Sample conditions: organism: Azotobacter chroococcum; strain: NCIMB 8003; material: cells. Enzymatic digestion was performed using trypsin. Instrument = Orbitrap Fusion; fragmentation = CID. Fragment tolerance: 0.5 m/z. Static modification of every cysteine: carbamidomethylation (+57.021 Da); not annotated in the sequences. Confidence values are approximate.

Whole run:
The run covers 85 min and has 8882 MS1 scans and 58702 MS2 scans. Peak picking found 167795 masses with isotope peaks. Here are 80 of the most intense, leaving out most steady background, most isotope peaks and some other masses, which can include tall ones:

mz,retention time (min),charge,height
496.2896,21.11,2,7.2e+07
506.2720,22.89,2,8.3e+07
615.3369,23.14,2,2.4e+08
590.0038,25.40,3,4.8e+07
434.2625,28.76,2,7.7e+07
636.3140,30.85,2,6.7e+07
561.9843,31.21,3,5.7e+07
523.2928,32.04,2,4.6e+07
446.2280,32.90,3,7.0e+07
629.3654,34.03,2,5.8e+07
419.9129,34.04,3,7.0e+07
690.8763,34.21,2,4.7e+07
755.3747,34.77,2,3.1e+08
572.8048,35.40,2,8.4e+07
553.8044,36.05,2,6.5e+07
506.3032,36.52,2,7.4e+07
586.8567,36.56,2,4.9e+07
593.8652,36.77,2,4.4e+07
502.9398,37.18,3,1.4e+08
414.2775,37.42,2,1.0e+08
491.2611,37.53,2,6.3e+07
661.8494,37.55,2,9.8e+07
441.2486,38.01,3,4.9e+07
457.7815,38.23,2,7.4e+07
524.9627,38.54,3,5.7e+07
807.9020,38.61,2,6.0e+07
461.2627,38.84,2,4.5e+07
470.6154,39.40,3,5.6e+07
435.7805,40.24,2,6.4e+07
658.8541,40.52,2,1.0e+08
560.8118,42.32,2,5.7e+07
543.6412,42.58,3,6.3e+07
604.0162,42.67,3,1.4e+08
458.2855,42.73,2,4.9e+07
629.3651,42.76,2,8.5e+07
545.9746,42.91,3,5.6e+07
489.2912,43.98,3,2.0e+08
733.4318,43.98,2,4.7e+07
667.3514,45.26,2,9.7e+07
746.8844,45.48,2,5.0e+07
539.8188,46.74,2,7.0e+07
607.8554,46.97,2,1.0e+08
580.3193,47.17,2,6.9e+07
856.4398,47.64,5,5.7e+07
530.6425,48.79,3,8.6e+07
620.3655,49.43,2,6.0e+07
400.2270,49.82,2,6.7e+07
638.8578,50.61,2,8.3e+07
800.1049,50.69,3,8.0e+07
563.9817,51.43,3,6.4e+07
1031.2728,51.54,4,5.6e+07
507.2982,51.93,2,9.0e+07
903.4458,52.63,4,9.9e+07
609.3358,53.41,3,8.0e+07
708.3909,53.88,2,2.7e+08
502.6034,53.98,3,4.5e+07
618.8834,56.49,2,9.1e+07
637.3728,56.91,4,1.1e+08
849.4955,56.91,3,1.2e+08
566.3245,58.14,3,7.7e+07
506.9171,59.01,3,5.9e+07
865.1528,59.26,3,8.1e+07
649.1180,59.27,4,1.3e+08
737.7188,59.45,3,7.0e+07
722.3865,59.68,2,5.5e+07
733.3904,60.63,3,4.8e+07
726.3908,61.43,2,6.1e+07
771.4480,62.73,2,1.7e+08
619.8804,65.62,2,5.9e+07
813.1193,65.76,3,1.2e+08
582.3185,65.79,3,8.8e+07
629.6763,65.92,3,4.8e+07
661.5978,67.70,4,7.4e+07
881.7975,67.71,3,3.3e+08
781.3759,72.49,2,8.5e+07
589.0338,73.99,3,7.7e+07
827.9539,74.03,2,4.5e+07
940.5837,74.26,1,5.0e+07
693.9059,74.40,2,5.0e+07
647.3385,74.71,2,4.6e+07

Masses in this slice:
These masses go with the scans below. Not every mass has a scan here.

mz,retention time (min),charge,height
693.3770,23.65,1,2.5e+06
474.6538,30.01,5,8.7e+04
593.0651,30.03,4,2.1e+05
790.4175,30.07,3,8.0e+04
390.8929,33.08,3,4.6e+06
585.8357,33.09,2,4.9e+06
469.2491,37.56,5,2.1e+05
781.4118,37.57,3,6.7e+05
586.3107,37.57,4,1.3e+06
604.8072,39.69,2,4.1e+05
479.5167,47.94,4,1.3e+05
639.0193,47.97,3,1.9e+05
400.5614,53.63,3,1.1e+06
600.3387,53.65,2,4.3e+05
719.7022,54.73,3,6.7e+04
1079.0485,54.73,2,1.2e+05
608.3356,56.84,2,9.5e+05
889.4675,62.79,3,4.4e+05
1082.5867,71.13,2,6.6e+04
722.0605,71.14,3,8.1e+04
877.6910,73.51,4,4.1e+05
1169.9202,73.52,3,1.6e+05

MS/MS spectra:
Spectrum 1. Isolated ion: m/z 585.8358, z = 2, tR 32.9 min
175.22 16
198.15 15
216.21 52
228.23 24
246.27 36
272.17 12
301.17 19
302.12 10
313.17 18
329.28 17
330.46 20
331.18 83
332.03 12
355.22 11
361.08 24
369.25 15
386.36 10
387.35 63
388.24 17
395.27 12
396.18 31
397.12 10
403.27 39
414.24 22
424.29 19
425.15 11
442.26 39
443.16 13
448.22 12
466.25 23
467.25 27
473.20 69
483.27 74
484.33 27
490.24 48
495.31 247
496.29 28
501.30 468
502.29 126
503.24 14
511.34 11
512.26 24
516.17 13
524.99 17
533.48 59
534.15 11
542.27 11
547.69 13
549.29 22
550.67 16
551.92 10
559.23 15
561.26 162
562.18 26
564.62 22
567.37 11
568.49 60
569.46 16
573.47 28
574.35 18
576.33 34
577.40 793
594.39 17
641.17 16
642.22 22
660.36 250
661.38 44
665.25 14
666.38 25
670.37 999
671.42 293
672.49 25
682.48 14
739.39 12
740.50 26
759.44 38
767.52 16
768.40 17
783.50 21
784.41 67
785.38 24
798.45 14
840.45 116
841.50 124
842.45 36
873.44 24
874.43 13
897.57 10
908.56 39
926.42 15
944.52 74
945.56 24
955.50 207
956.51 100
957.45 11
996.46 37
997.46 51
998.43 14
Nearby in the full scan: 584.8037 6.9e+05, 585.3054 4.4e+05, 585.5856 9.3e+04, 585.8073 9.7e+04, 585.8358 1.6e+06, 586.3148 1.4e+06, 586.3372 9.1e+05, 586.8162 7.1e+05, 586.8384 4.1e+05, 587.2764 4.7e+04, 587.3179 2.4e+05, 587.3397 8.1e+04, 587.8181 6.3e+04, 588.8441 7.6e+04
Rank 1: SKDGIPAVVER
Chance of being right: 99%
Other possibilities: none
Fragment annotation: y3 = 403.27; y4 = 502.29; y5 = 573.47; y6 = 670.37; y7 = 783.50; y8 = 840.45; y9 = 955.50; b2 = 216.21; b3 = 331.18; b5 = 501.30; b10 = 996.46; b5-H2O = 483.27; y4 M+1 = 503.24; y6 M+1 = 671.42; y9 M+1 = 956.51

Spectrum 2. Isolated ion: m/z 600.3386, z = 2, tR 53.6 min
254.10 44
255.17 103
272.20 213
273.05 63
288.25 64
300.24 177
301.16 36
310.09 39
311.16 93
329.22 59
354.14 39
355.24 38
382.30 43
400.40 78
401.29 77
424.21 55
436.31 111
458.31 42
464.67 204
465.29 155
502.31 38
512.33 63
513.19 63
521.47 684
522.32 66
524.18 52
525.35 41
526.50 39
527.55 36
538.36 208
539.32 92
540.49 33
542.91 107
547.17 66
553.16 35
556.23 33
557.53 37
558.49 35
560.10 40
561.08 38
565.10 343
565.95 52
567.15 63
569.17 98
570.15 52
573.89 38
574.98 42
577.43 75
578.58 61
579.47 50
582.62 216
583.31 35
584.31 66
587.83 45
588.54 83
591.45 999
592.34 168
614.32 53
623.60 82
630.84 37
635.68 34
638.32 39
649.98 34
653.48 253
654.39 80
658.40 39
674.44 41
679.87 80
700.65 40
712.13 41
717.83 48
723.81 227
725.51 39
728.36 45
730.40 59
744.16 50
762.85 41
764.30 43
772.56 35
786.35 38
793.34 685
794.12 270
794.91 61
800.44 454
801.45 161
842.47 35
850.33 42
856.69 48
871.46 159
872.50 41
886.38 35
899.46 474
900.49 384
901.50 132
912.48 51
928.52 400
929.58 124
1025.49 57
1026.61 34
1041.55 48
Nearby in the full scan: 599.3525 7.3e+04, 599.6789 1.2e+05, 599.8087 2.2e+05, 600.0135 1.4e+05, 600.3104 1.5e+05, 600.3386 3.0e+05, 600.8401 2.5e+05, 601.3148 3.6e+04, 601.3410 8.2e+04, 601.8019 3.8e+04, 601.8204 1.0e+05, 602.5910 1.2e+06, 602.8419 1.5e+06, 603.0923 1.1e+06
Rank 1: ASLGAFDHLIR
Chance of being right: 99%
Other possibilities: none
Fragment annotation: y2 = 288.25; y4 = 538.36; y5 = 653.48; y6 = 800.44; y7 = 871.46; y7²⁺ = 436.31; y8 = 928.52; y8²⁺ = 464.67; y9 = 1041.55; y9²⁺ = 521.47; y10²⁺ = 565.10; b3 = 272.20; b4 = 329.22; b9 = 912.48; b10 = 1025.49; b3-H2O = 254.10; b3-NH3 = 255.17; b4-H2O = 311.16; b5-H2O = 382.30; precursor-H2O²⁺ = 591.45; y4 M+1 = 539.32; y5 M+1 = 654.39; y6 M+1 = 801.45; y7 M+1 = 872.50; y8 M+1 = 929.58; b10 M+1 = 1026.61

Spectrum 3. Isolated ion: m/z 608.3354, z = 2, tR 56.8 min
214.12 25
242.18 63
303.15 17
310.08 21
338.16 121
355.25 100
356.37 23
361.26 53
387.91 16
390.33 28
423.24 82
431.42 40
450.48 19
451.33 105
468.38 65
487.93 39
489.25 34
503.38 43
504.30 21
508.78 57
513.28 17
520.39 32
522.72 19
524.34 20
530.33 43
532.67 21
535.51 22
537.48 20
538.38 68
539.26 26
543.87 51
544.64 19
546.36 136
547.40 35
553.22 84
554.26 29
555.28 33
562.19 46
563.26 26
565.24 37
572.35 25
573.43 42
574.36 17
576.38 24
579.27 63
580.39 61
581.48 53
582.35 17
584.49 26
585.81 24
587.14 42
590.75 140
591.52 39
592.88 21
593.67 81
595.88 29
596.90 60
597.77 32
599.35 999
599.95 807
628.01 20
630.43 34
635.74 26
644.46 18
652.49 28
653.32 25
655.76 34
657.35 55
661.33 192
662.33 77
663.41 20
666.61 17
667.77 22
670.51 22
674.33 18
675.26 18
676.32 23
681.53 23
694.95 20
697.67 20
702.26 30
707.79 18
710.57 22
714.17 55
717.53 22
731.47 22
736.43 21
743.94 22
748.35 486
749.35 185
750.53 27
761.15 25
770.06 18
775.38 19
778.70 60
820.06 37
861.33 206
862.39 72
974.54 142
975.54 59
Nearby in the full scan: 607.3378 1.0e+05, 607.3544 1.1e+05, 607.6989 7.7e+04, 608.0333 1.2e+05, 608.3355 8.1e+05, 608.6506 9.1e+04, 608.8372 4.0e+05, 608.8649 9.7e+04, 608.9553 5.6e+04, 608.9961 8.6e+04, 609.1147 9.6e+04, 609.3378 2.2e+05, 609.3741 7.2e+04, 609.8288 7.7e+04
Rank 1: QLLLSDGQWR
Chance of being right: 99%
Other possibilities: none
Fragment annotation: y2 = 361.26; y3 = 489.25; y4 = 546.36; y5 = 661.33; y6 = 748.35; y7 = 861.33; y8 = 974.54; b2 = 242.18; b3 = 355.25; b4 = 468.38; b5 = 555.28; b3-NH3 = 338.16; b4-NH3 = 451.33; b5-NH3 = 538.38; a2 = 214.12; precursor-H2O²⁺ = 599.35; b3 M+1 = 356.37; b5-NH3 M+1 = 539.26; y4 M+1 = 547.40; y5 M+1 = 662.33; y6 M+1 = 749.35; y7 M+1 = 862.39; y8 M+1 = 975.54

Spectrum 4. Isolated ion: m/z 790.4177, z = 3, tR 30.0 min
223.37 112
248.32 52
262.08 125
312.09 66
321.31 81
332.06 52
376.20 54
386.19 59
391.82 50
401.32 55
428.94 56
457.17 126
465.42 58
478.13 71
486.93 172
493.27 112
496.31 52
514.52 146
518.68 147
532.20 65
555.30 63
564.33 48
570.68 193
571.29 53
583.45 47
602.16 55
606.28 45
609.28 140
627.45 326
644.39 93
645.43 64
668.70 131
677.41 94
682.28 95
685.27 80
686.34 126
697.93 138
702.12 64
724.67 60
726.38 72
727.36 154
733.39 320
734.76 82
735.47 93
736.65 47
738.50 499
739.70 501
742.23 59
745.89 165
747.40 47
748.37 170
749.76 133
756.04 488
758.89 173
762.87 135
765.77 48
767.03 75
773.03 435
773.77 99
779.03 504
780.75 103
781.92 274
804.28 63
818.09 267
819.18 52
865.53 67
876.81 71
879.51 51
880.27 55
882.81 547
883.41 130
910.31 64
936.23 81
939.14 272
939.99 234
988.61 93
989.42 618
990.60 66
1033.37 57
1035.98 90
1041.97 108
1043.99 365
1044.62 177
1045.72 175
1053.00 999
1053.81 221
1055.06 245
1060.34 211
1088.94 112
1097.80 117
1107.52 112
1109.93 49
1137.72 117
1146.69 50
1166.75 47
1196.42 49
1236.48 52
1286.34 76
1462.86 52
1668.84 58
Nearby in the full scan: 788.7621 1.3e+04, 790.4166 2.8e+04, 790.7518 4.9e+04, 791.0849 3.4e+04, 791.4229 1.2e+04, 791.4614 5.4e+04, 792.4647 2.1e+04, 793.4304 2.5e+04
Rank 1: HQQVIESGGLHVIASERHESR
Chance of being right: 99%
Other possibilities: none
Fragment annotation: y2 = 262.08; y13²⁺ = 745.89; y15²⁺ = 818.09; y16²⁺ = 882.81; y17²⁺ = 939.14; y18²⁺ = 988.61; y19²⁺ = 1053.00; b4 = 493.27; b5 = 606.28; b8 = 879.51; b15²⁺ = 779.03; y7-NH3 = 883.41; b3-H2O = 376.20; b16-NH3 = 1668.84; b6 or b14²⁺ = 735.47

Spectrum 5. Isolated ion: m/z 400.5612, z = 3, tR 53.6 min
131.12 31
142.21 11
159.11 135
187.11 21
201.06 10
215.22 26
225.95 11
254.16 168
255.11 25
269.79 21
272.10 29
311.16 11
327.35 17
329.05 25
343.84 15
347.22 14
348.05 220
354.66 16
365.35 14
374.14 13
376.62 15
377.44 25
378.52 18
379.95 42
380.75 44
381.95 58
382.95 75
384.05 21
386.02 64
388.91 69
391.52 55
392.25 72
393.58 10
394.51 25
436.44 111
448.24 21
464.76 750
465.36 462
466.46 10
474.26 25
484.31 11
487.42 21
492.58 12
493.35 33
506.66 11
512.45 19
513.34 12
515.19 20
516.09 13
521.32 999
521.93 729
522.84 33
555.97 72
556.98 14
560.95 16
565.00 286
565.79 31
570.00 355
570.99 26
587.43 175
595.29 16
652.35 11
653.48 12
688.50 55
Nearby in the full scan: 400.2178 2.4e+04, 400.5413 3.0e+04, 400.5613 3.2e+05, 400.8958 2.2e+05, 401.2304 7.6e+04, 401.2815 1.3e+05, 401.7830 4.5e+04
The same neutral mass as scan 2, at another charge and at about the same time. Recurring here: that scan's b3, b4, y7²⁺, y8²⁺, y9²⁺ and y10²⁺.
Rank 1: ASLGAFDHLIR
Chance of being right: 99%
Other possibilities: none
Fragment annotation: y7²⁺ = 436.44; y8²⁺ = 464.76; y9²⁺ = 521.32; y9³⁺ = 348.05; y10²⁺ = 565.00; b2 = 159.11; b3 = 272.10; b4 = 329.05; b3-H2O = 254.16; a2 = 131.12

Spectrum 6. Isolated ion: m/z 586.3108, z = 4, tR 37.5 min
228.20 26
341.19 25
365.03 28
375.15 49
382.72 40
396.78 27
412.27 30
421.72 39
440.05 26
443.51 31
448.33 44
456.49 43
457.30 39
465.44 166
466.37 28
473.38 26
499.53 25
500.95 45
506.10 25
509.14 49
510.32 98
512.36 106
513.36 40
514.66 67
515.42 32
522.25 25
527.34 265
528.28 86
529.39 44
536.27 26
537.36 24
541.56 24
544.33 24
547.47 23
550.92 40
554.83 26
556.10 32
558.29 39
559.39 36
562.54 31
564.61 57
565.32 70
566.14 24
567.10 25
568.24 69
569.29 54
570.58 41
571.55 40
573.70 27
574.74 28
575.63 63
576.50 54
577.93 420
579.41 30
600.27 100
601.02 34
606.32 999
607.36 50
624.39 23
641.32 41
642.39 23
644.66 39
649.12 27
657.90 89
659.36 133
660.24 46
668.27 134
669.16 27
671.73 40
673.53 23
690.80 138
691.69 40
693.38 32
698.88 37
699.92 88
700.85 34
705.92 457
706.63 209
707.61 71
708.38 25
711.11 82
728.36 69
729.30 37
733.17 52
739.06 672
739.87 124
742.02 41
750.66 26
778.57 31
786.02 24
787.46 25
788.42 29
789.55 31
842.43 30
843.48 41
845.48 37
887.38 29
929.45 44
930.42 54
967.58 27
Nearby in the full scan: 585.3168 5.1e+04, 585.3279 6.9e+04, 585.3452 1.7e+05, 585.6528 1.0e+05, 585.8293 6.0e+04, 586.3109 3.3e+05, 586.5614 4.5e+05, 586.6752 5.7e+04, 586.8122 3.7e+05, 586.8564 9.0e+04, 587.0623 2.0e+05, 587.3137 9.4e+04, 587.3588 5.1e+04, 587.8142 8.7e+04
Rank 1: KVLADCRATLGEVSNSEHSLR
Chance of being right: 99%
Other possibilities: none
Fragment annotation: y3 = 375.15; y4 = 512.36; y5 = 641.32; y6 = 728.36; y8 = 929.45; y8²⁺ = 465.44; y16³⁺ = 606.32; y18³⁺ = 668.27; y19³⁺ = 705.92; y20³⁺ = 739.06; b2 = 228.20; b3 = 341.19; b4 = 412.27; b5 = 527.34; b7 = 843.48; b12²⁺ = 657.90; b5-NH3 = 510.32; a6 = 659.36; y4 M+1 = 513.36; b5 M+1 = 528.28; y6 M+1 = 729.30

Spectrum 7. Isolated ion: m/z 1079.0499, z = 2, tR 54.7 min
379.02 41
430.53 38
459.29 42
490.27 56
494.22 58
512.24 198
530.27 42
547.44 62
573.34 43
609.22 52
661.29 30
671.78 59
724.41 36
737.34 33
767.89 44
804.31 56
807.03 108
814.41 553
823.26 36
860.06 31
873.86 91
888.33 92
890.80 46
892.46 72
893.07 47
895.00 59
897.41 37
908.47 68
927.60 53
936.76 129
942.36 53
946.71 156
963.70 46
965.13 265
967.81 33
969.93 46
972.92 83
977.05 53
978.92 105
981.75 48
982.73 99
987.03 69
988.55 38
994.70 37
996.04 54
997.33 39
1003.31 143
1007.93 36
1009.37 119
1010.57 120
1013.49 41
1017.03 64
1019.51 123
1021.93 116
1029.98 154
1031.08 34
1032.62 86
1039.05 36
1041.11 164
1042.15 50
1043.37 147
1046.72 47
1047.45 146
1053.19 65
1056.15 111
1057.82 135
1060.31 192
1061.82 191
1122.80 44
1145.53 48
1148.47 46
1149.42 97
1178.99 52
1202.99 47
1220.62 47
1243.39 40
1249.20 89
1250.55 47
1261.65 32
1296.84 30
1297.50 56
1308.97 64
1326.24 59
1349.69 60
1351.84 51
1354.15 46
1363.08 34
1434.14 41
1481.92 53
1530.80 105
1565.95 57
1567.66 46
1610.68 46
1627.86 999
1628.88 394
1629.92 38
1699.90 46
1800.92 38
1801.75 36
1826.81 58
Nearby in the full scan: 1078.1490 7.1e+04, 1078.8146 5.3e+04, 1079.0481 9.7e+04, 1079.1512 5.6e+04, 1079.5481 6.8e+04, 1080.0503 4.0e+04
Rank 1: AAGSATAPPALTEGTSNLGPMSR
Chance of being right: 99%
Other possibilities: none
Fragment annotation: y4 = 490.27; y5 = 547.44; y10 = 1019.51; y11 = 1148.47; y15 = 1530.80; y16 = 1627.86; y16²⁺ = 814.41; y22²⁺ = 1043.37; b6 = 459.29; b9 = 724.41; b11 = 908.47; b12 = 1009.37; b15 = 1296.84; b7-H2O = 512.24; b8-H2O = 609.22; y16 M+1 = 1628.88

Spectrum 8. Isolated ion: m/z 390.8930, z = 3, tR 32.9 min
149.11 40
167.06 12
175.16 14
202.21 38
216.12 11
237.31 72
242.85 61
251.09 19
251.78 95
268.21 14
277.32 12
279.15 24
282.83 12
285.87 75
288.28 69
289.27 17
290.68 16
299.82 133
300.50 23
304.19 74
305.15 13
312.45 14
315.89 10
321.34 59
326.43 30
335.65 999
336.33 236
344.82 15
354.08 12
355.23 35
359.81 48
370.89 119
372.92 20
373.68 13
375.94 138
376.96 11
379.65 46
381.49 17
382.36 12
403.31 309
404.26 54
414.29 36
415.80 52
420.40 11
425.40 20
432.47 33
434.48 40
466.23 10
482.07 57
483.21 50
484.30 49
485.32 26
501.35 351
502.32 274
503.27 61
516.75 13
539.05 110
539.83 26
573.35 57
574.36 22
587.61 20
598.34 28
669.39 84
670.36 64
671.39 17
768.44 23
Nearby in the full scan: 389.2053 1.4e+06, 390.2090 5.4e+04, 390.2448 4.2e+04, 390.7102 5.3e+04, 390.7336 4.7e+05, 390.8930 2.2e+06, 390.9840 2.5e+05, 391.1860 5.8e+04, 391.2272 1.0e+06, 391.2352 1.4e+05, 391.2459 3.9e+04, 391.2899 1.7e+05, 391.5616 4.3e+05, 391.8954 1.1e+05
The same neutral mass as scan 1, in a different charge state and at about the same time. Shared peaks include that scan's b5, y3, y4 and y5.
Rank 1: SKDGIPAVVER
Chance of being right: 99%
Other possibilities: none
Fragment annotation: y2 = 304.19; y3 = 403.31; y4 = 502.32; y5 = 573.35; b5 = 501.35; b6 = 598.34; b6²⁺ = 299.82; b7 = 669.39; b8 = 768.44; b8-H2O²⁺ = 375.94; y6²⁺ or b7²⁺ = 335.65; y3 M+1 = 404.26; y4 M+1 = 503.27; y5 M+1 = 574.36

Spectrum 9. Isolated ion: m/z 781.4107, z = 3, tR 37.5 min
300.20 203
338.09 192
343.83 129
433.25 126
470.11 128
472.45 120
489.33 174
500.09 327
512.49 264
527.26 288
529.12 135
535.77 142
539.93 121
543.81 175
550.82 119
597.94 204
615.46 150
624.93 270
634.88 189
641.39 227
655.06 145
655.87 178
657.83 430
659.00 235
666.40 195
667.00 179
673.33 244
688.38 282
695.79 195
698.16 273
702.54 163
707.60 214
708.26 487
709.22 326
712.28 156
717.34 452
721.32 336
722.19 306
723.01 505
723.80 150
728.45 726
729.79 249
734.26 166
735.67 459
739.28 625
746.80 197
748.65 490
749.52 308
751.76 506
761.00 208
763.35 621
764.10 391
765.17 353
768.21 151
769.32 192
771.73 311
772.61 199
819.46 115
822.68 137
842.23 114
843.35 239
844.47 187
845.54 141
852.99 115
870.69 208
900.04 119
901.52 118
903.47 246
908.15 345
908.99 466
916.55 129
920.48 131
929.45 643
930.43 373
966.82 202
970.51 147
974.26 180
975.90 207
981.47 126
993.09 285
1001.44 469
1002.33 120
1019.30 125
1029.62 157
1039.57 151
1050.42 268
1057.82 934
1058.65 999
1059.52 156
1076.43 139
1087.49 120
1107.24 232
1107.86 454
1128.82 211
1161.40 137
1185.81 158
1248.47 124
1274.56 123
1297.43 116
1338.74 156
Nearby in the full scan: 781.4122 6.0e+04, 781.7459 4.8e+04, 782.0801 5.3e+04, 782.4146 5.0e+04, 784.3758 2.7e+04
Same neutral mass as scan 6, in a different charge state and at about the same time. The peaks in common include that scan's b5, b7, b12²⁺, y4, y5, y6 and y8.
Rank 1: KVLADCRATLGEVSNSEHSLR
Chance of being right: 99%
Other possibilities: none
Fragment annotation: y4 = 512.49; y5 = 641.39; y6 = 728.45; y8 = 929.45; y18²⁺ = 1001.44; y19²⁺ = 1057.82; y20²⁺ = 1107.86; b5 = 527.26; b7 = 843.35; b12²⁺ = 657.83; b13²⁺ = 707.60; y8 M+1 = 930.43

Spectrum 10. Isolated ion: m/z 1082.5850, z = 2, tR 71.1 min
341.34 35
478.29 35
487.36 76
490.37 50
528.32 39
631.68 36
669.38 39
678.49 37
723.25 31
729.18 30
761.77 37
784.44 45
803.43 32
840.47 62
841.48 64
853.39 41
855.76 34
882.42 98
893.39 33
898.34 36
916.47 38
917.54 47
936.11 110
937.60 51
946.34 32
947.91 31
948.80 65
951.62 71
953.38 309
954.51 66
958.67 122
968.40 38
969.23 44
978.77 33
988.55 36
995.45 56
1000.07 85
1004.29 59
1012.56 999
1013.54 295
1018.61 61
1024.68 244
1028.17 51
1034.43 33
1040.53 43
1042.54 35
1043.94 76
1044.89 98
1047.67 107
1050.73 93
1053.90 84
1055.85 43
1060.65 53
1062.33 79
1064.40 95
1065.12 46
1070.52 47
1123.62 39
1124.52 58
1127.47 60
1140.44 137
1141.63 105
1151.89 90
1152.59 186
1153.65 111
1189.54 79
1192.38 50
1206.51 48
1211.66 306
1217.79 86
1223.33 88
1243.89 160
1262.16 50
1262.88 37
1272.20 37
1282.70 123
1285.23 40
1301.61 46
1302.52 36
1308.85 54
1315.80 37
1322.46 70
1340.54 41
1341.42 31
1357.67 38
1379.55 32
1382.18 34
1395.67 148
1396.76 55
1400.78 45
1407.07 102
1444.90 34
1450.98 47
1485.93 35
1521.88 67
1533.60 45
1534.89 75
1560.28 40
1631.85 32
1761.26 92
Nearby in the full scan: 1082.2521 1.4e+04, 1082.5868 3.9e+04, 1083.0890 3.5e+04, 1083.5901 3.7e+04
Rank 1: ELGAEVAVLAAQPNGLNINDR
Chance of being right: 90%
Other possibilities: none
Fragment annotation: y9 = 1012.56; y10 = 1140.44; y11 = 1211.66; y12 = 1282.70; y13 = 1395.67; b9 = 882.42; b10 = 953.38; b11 = 1024.68; b12 = 1152.59; y7-NH3 = 784.44; y8-NH3 = 898.34; y9-NH3 = 995.45; y10-NH3 = 1123.62; b10 M+1 = 954.51; y9 M+1 = 1013.54; y10 M+1 = 1141.63; b12 M+1 = 1153.65; y13 M+1 = 1396.76

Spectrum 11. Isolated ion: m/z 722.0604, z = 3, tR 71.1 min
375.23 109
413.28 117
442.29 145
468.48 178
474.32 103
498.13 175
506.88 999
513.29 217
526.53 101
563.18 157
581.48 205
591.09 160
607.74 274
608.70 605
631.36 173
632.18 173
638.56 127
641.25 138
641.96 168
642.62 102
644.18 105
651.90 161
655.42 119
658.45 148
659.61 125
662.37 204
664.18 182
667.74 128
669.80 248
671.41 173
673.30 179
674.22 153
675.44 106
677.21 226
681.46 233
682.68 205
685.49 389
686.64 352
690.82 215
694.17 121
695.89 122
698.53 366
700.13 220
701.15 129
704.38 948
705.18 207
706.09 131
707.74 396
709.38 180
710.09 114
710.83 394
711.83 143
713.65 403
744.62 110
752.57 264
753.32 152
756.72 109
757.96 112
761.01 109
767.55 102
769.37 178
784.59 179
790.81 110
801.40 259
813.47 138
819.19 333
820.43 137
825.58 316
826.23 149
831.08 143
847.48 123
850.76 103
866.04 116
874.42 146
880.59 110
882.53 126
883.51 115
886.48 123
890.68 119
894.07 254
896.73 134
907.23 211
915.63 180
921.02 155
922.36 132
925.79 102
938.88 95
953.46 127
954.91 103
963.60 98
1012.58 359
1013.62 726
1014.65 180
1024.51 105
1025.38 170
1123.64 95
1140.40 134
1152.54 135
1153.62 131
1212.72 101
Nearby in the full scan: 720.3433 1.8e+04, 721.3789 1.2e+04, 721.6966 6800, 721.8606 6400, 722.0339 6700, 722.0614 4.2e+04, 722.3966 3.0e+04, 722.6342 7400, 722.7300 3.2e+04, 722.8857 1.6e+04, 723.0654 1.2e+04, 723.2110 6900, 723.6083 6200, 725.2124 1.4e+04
The same neutral mass as scan 10, in a different charge state and at about the same time. The peaks in common include that scan's b9, b10, b11, b12 and y9.
Rank 1: ELGAEVAVLAAQPNGLNINDR
Chance of being right: 90%
Other possibilities: none
Fragment annotation: y5 = 631.36; y7 = 801.40; y8 = 915.63; y9 = 1012.58; y9²⁺ = 506.88; y12²⁺ = 641.96; y13²⁺ = 698.53; b8 = 769.37; b9 = 882.53; b10 = 953.46; b11 = 1024.51; b12 = 1152.54; b15²⁺ = 710.83; b16²⁺ = 767.55

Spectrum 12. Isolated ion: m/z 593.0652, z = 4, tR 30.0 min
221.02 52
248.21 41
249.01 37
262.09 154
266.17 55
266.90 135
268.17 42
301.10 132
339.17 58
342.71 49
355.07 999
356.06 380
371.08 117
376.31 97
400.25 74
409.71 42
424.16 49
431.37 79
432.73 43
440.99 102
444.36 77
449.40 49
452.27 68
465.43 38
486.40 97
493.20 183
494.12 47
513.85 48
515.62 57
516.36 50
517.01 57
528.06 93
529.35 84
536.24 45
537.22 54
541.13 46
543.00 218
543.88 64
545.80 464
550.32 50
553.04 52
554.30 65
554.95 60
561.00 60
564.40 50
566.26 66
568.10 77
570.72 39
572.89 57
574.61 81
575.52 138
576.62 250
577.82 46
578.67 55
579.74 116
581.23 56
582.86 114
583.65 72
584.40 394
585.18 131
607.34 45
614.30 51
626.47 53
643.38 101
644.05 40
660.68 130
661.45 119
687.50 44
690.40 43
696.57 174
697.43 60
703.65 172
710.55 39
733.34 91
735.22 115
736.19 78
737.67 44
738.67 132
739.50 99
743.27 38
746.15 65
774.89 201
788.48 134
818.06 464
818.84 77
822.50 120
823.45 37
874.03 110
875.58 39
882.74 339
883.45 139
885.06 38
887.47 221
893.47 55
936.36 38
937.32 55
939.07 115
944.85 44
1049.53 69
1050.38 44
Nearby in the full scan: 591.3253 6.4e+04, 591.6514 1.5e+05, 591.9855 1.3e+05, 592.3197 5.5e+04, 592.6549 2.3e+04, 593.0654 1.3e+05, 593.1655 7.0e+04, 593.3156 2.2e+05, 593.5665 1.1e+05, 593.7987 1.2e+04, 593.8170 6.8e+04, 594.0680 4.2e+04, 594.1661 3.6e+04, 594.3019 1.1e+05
The same neutral mass as scan 4, at another charge and at about the same time. Shared peaks include that scan's b4, y2, y15²⁺, y16²⁺ and y17²⁺.
Rank 1: HQQVIESGGLHVIASERHESR
Chance of being right: 99%
Other possibilities: none
Fragment annotation: y2 = 262.09; y4 = 528.06; y8²⁺ = 486.40; y9²⁺ = 543.00; y11³⁺ = 440.99; y14²⁺ = 774.89; y15²⁺ = 818.06; y15³⁺ = 545.80; y16²⁺ = 882.74; y17²⁺ = 939.07; b2 = 266.17; b4 = 493.20; b7 = 822.50; b9 = 936.36; b10 = 1049.53; b12²⁺ = 643.38; b19³⁺ = 703.65; y7-NH3 = 883.45; y11²⁺ or b18³⁺ = 660.68; b6 or b14²⁺ = 735.22; b4 M+1 = 494.12; b7 M+1 = 823.45; b10 M+1 = 1050.38

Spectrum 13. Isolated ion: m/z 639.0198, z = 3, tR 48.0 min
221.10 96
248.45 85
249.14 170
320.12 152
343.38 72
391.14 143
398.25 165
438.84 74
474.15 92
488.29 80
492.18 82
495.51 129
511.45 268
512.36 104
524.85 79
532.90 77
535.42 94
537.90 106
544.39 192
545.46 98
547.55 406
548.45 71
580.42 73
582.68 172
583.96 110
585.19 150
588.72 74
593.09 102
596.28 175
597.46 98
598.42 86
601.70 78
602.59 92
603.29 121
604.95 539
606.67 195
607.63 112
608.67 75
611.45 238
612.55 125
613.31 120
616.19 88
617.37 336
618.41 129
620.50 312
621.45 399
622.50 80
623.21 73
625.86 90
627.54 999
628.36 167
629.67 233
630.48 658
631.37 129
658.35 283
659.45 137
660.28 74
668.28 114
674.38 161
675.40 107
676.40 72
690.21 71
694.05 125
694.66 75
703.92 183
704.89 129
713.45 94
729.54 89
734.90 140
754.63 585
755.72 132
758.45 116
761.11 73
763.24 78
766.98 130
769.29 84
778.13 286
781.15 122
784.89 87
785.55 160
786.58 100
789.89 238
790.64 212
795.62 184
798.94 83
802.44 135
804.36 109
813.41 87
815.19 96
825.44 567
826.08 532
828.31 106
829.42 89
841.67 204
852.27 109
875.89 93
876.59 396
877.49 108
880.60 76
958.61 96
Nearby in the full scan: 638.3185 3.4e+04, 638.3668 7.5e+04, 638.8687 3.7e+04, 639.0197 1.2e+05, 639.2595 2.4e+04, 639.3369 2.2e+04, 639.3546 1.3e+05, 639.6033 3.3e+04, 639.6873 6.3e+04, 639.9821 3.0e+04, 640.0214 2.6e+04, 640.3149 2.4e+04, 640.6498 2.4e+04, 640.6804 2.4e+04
Rank 1: QHAATALEAGGLHFPAPVK
Chance of being right: 99%
Other possibilities: none
Fragment annotation: y3 = 343.38; y5 = 511.45; y6 = 658.35; y7 = 795.62; y11²⁺ = 547.55; y14²⁺ = 703.92; y15²⁺ = 754.63; y17²⁺ = 825.44; b6 = 580.42; b13²⁺ = 629.67; b13-H2O²⁺ = 620.50; y5 M+1 = 512.36; y6 M+1 = 659.45

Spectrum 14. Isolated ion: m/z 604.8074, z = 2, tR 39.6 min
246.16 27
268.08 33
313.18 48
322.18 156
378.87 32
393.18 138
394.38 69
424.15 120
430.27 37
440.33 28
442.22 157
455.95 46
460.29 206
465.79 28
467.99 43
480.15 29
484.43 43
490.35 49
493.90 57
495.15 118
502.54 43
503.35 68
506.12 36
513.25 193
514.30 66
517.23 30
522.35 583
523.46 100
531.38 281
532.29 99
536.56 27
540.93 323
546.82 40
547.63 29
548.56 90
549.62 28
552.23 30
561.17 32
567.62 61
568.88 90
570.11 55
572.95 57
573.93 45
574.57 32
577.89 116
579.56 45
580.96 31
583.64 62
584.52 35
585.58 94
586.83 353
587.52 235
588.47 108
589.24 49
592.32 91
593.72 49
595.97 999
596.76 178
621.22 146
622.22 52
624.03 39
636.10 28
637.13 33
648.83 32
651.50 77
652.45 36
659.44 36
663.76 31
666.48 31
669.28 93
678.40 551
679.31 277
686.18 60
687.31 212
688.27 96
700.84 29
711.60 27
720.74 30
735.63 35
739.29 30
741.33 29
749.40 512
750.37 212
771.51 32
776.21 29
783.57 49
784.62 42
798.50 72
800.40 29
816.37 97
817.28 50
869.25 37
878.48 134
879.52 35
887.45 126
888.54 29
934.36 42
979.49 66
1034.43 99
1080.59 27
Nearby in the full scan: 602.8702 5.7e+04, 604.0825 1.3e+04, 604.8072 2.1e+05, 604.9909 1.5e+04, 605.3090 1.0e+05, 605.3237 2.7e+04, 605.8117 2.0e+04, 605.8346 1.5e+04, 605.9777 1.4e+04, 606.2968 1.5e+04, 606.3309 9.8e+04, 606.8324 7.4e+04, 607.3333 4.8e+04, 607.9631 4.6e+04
Rank 1: GATTEAGVEAFR
Chance of being right: 99%
Other possibilities: none
Fragment annotation: y2 = 322.18; y3 = 393.18; y4 = 522.35; y5 = 621.22; y6 = 678.40; y7 = 749.40; y8 = 878.48; y9 = 979.49; y10 = 1080.59; y10²⁺ = 540.93; b5 = 460.29; b6 = 531.38; b8 = 687.31; b9 = 816.37; b10 = 887.45; b11 = 1034.43; b4-H2O = 313.18; b5-H2O = 442.22; b6-H2O = 513.25; b8-H2O = 669.28; b9-H2O = 798.50; precursor-H2O²⁺ = 595.97; b6-H2O M+1 = 514.30; y4 M+1 = 523.46; b6 M+1 = 532.29; y5 M+1 = 622.22; y6 M+1 = 679.31; b8 M+1 = 688.27; y7 M+1 = 750.37; b9 M+1 = 817.28; y8 M+1 = 879.52; b10 M+1 = 888.54

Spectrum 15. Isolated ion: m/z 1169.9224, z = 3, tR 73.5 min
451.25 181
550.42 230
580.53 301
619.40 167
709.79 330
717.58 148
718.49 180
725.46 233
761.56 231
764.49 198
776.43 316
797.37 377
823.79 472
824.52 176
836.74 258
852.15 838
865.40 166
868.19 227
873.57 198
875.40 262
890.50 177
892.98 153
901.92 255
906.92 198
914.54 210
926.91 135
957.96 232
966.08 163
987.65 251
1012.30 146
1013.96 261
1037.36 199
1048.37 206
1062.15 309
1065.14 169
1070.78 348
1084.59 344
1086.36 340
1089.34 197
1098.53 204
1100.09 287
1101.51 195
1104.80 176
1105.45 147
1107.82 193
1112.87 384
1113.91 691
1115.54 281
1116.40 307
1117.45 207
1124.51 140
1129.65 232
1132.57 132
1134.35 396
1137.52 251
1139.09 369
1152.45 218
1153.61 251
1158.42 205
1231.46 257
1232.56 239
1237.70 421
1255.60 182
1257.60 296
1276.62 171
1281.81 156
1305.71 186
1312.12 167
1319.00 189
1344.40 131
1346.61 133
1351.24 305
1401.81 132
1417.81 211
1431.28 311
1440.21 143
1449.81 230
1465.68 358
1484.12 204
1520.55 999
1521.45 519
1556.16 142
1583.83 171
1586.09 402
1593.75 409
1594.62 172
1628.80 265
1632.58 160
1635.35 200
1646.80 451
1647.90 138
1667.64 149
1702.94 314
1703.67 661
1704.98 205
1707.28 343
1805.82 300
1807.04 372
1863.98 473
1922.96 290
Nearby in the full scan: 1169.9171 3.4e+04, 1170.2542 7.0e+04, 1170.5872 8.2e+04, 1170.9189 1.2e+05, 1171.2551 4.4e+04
Rank 1: GLADLPIEEGRENAGALVGPMWDQDGVHEIYR
Chance of being right: 99%
Other possibilities: none
Fragment annotation: y3 = 451.25; y4 = 580.53; y5 = 717.58; y7 = 873.57; y9 = 1116.40; y10 = 1231.46; y11 = 1417.81; y14 = 1702.94; y14²⁺ = 852.15; y16²⁺ = 957.96; y22²⁺ = 1257.60; b14 = 1465.68; b16 = 1593.75; b16²⁺ = 797.37; b18 = 1805.82; b22²⁺ = 1139.09; b26²⁺ = 1346.61; b30²⁺ = 1586.09; b31²⁺ = 1667.64; y9-H2O = 1098.53; y13-NH3 = 1628.80; y9 M+1 = 1117.45; y10 M+1 = 1232.56; b16 M+1 = 1594.62

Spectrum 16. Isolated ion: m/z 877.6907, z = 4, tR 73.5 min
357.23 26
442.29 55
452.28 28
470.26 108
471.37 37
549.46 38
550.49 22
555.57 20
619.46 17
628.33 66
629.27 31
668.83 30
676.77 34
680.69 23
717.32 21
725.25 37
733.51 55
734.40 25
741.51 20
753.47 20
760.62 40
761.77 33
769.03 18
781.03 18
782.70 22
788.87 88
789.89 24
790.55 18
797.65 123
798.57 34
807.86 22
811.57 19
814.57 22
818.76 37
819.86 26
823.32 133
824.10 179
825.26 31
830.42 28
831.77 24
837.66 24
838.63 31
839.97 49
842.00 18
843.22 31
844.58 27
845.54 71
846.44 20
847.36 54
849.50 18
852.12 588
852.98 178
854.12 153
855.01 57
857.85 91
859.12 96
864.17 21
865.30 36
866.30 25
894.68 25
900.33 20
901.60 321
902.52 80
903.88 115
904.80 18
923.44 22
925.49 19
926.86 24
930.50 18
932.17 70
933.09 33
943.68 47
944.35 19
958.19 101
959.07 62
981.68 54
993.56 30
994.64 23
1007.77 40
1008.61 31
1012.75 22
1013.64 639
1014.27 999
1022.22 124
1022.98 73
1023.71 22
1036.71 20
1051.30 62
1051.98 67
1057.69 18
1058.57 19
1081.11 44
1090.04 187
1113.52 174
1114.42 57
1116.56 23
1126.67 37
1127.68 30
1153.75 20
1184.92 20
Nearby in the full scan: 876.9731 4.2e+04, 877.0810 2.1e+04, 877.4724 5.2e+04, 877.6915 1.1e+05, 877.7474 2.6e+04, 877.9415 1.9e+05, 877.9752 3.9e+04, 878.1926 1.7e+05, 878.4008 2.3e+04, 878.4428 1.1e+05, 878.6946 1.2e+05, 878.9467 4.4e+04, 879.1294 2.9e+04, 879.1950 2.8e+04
Same neutral mass as scan 15, at another charge and at about the same time. The peaks in common include scan 15's b16²⁺, y5, y9, y14²⁺ and y16²⁺.
Rank 1: GLADLPIEEGRENAGALVGPMWDQDGVHEIYR
Chance of being right: 99%
Other possibilities: none
Fragment annotation: y5 = 717.32; y9 = 1116.56; y13²⁺ = 823.32; y14²⁺ = 852.12; y15²⁺ = 901.60; y16²⁺ = 958.19; y18²⁺ = 1022.22; y23³⁺ = 857.85; y27³⁺ = 1013.64; y30³⁺ = 1113.52; b4 = 357.23; b5 = 470.26; b16²⁺ = 797.65; b18²⁺ = 903.88; b16-NH3²⁺ or b16-H2O²⁺ = 788.87; b5 M+1 = 471.37

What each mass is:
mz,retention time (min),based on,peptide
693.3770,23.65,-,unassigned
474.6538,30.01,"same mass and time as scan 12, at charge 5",HQQVIESGGLHVIASERHESR
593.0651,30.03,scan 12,HQQVIESGGLHVIASERHESR
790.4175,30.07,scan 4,HQQVIESGGLHVIASERHESR
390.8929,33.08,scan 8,SKDGIPAVVER
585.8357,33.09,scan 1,SKDGIPAVVER
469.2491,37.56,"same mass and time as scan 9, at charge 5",KVLADCRATLGEVSNSEHSLR
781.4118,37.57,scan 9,KVLADCRATLGEVSNSEHSLR
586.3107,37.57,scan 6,KVLADCRATLGEVSNSEHSLR
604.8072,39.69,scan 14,GATTEAGVEAFR
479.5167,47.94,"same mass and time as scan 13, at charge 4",QHAATALEAGGLHFPAPVK
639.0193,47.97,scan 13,QHAATALEAGGLHFPAPVK
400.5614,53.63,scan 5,ASLGAFDHLIR
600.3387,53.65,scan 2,ASLGAFDHLIR
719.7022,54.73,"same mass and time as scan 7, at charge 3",AAGSATAPPALTEGTSNLGPMSR
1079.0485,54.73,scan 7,AAGSATAPPALTEGTSNLGPMSR
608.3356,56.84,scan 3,QLLLSDGQWR
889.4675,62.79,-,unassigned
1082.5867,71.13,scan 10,ELGAEVAVLAAQPNGLNINDR
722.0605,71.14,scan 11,ELGAEVAVLAAQPNGLNINDR
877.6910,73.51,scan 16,GLADLPIEEGRENAGALVGPMWDQDGVHEIYR
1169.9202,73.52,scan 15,GLADLPIEEGRENAGALVGPMWDQDGVHEIYR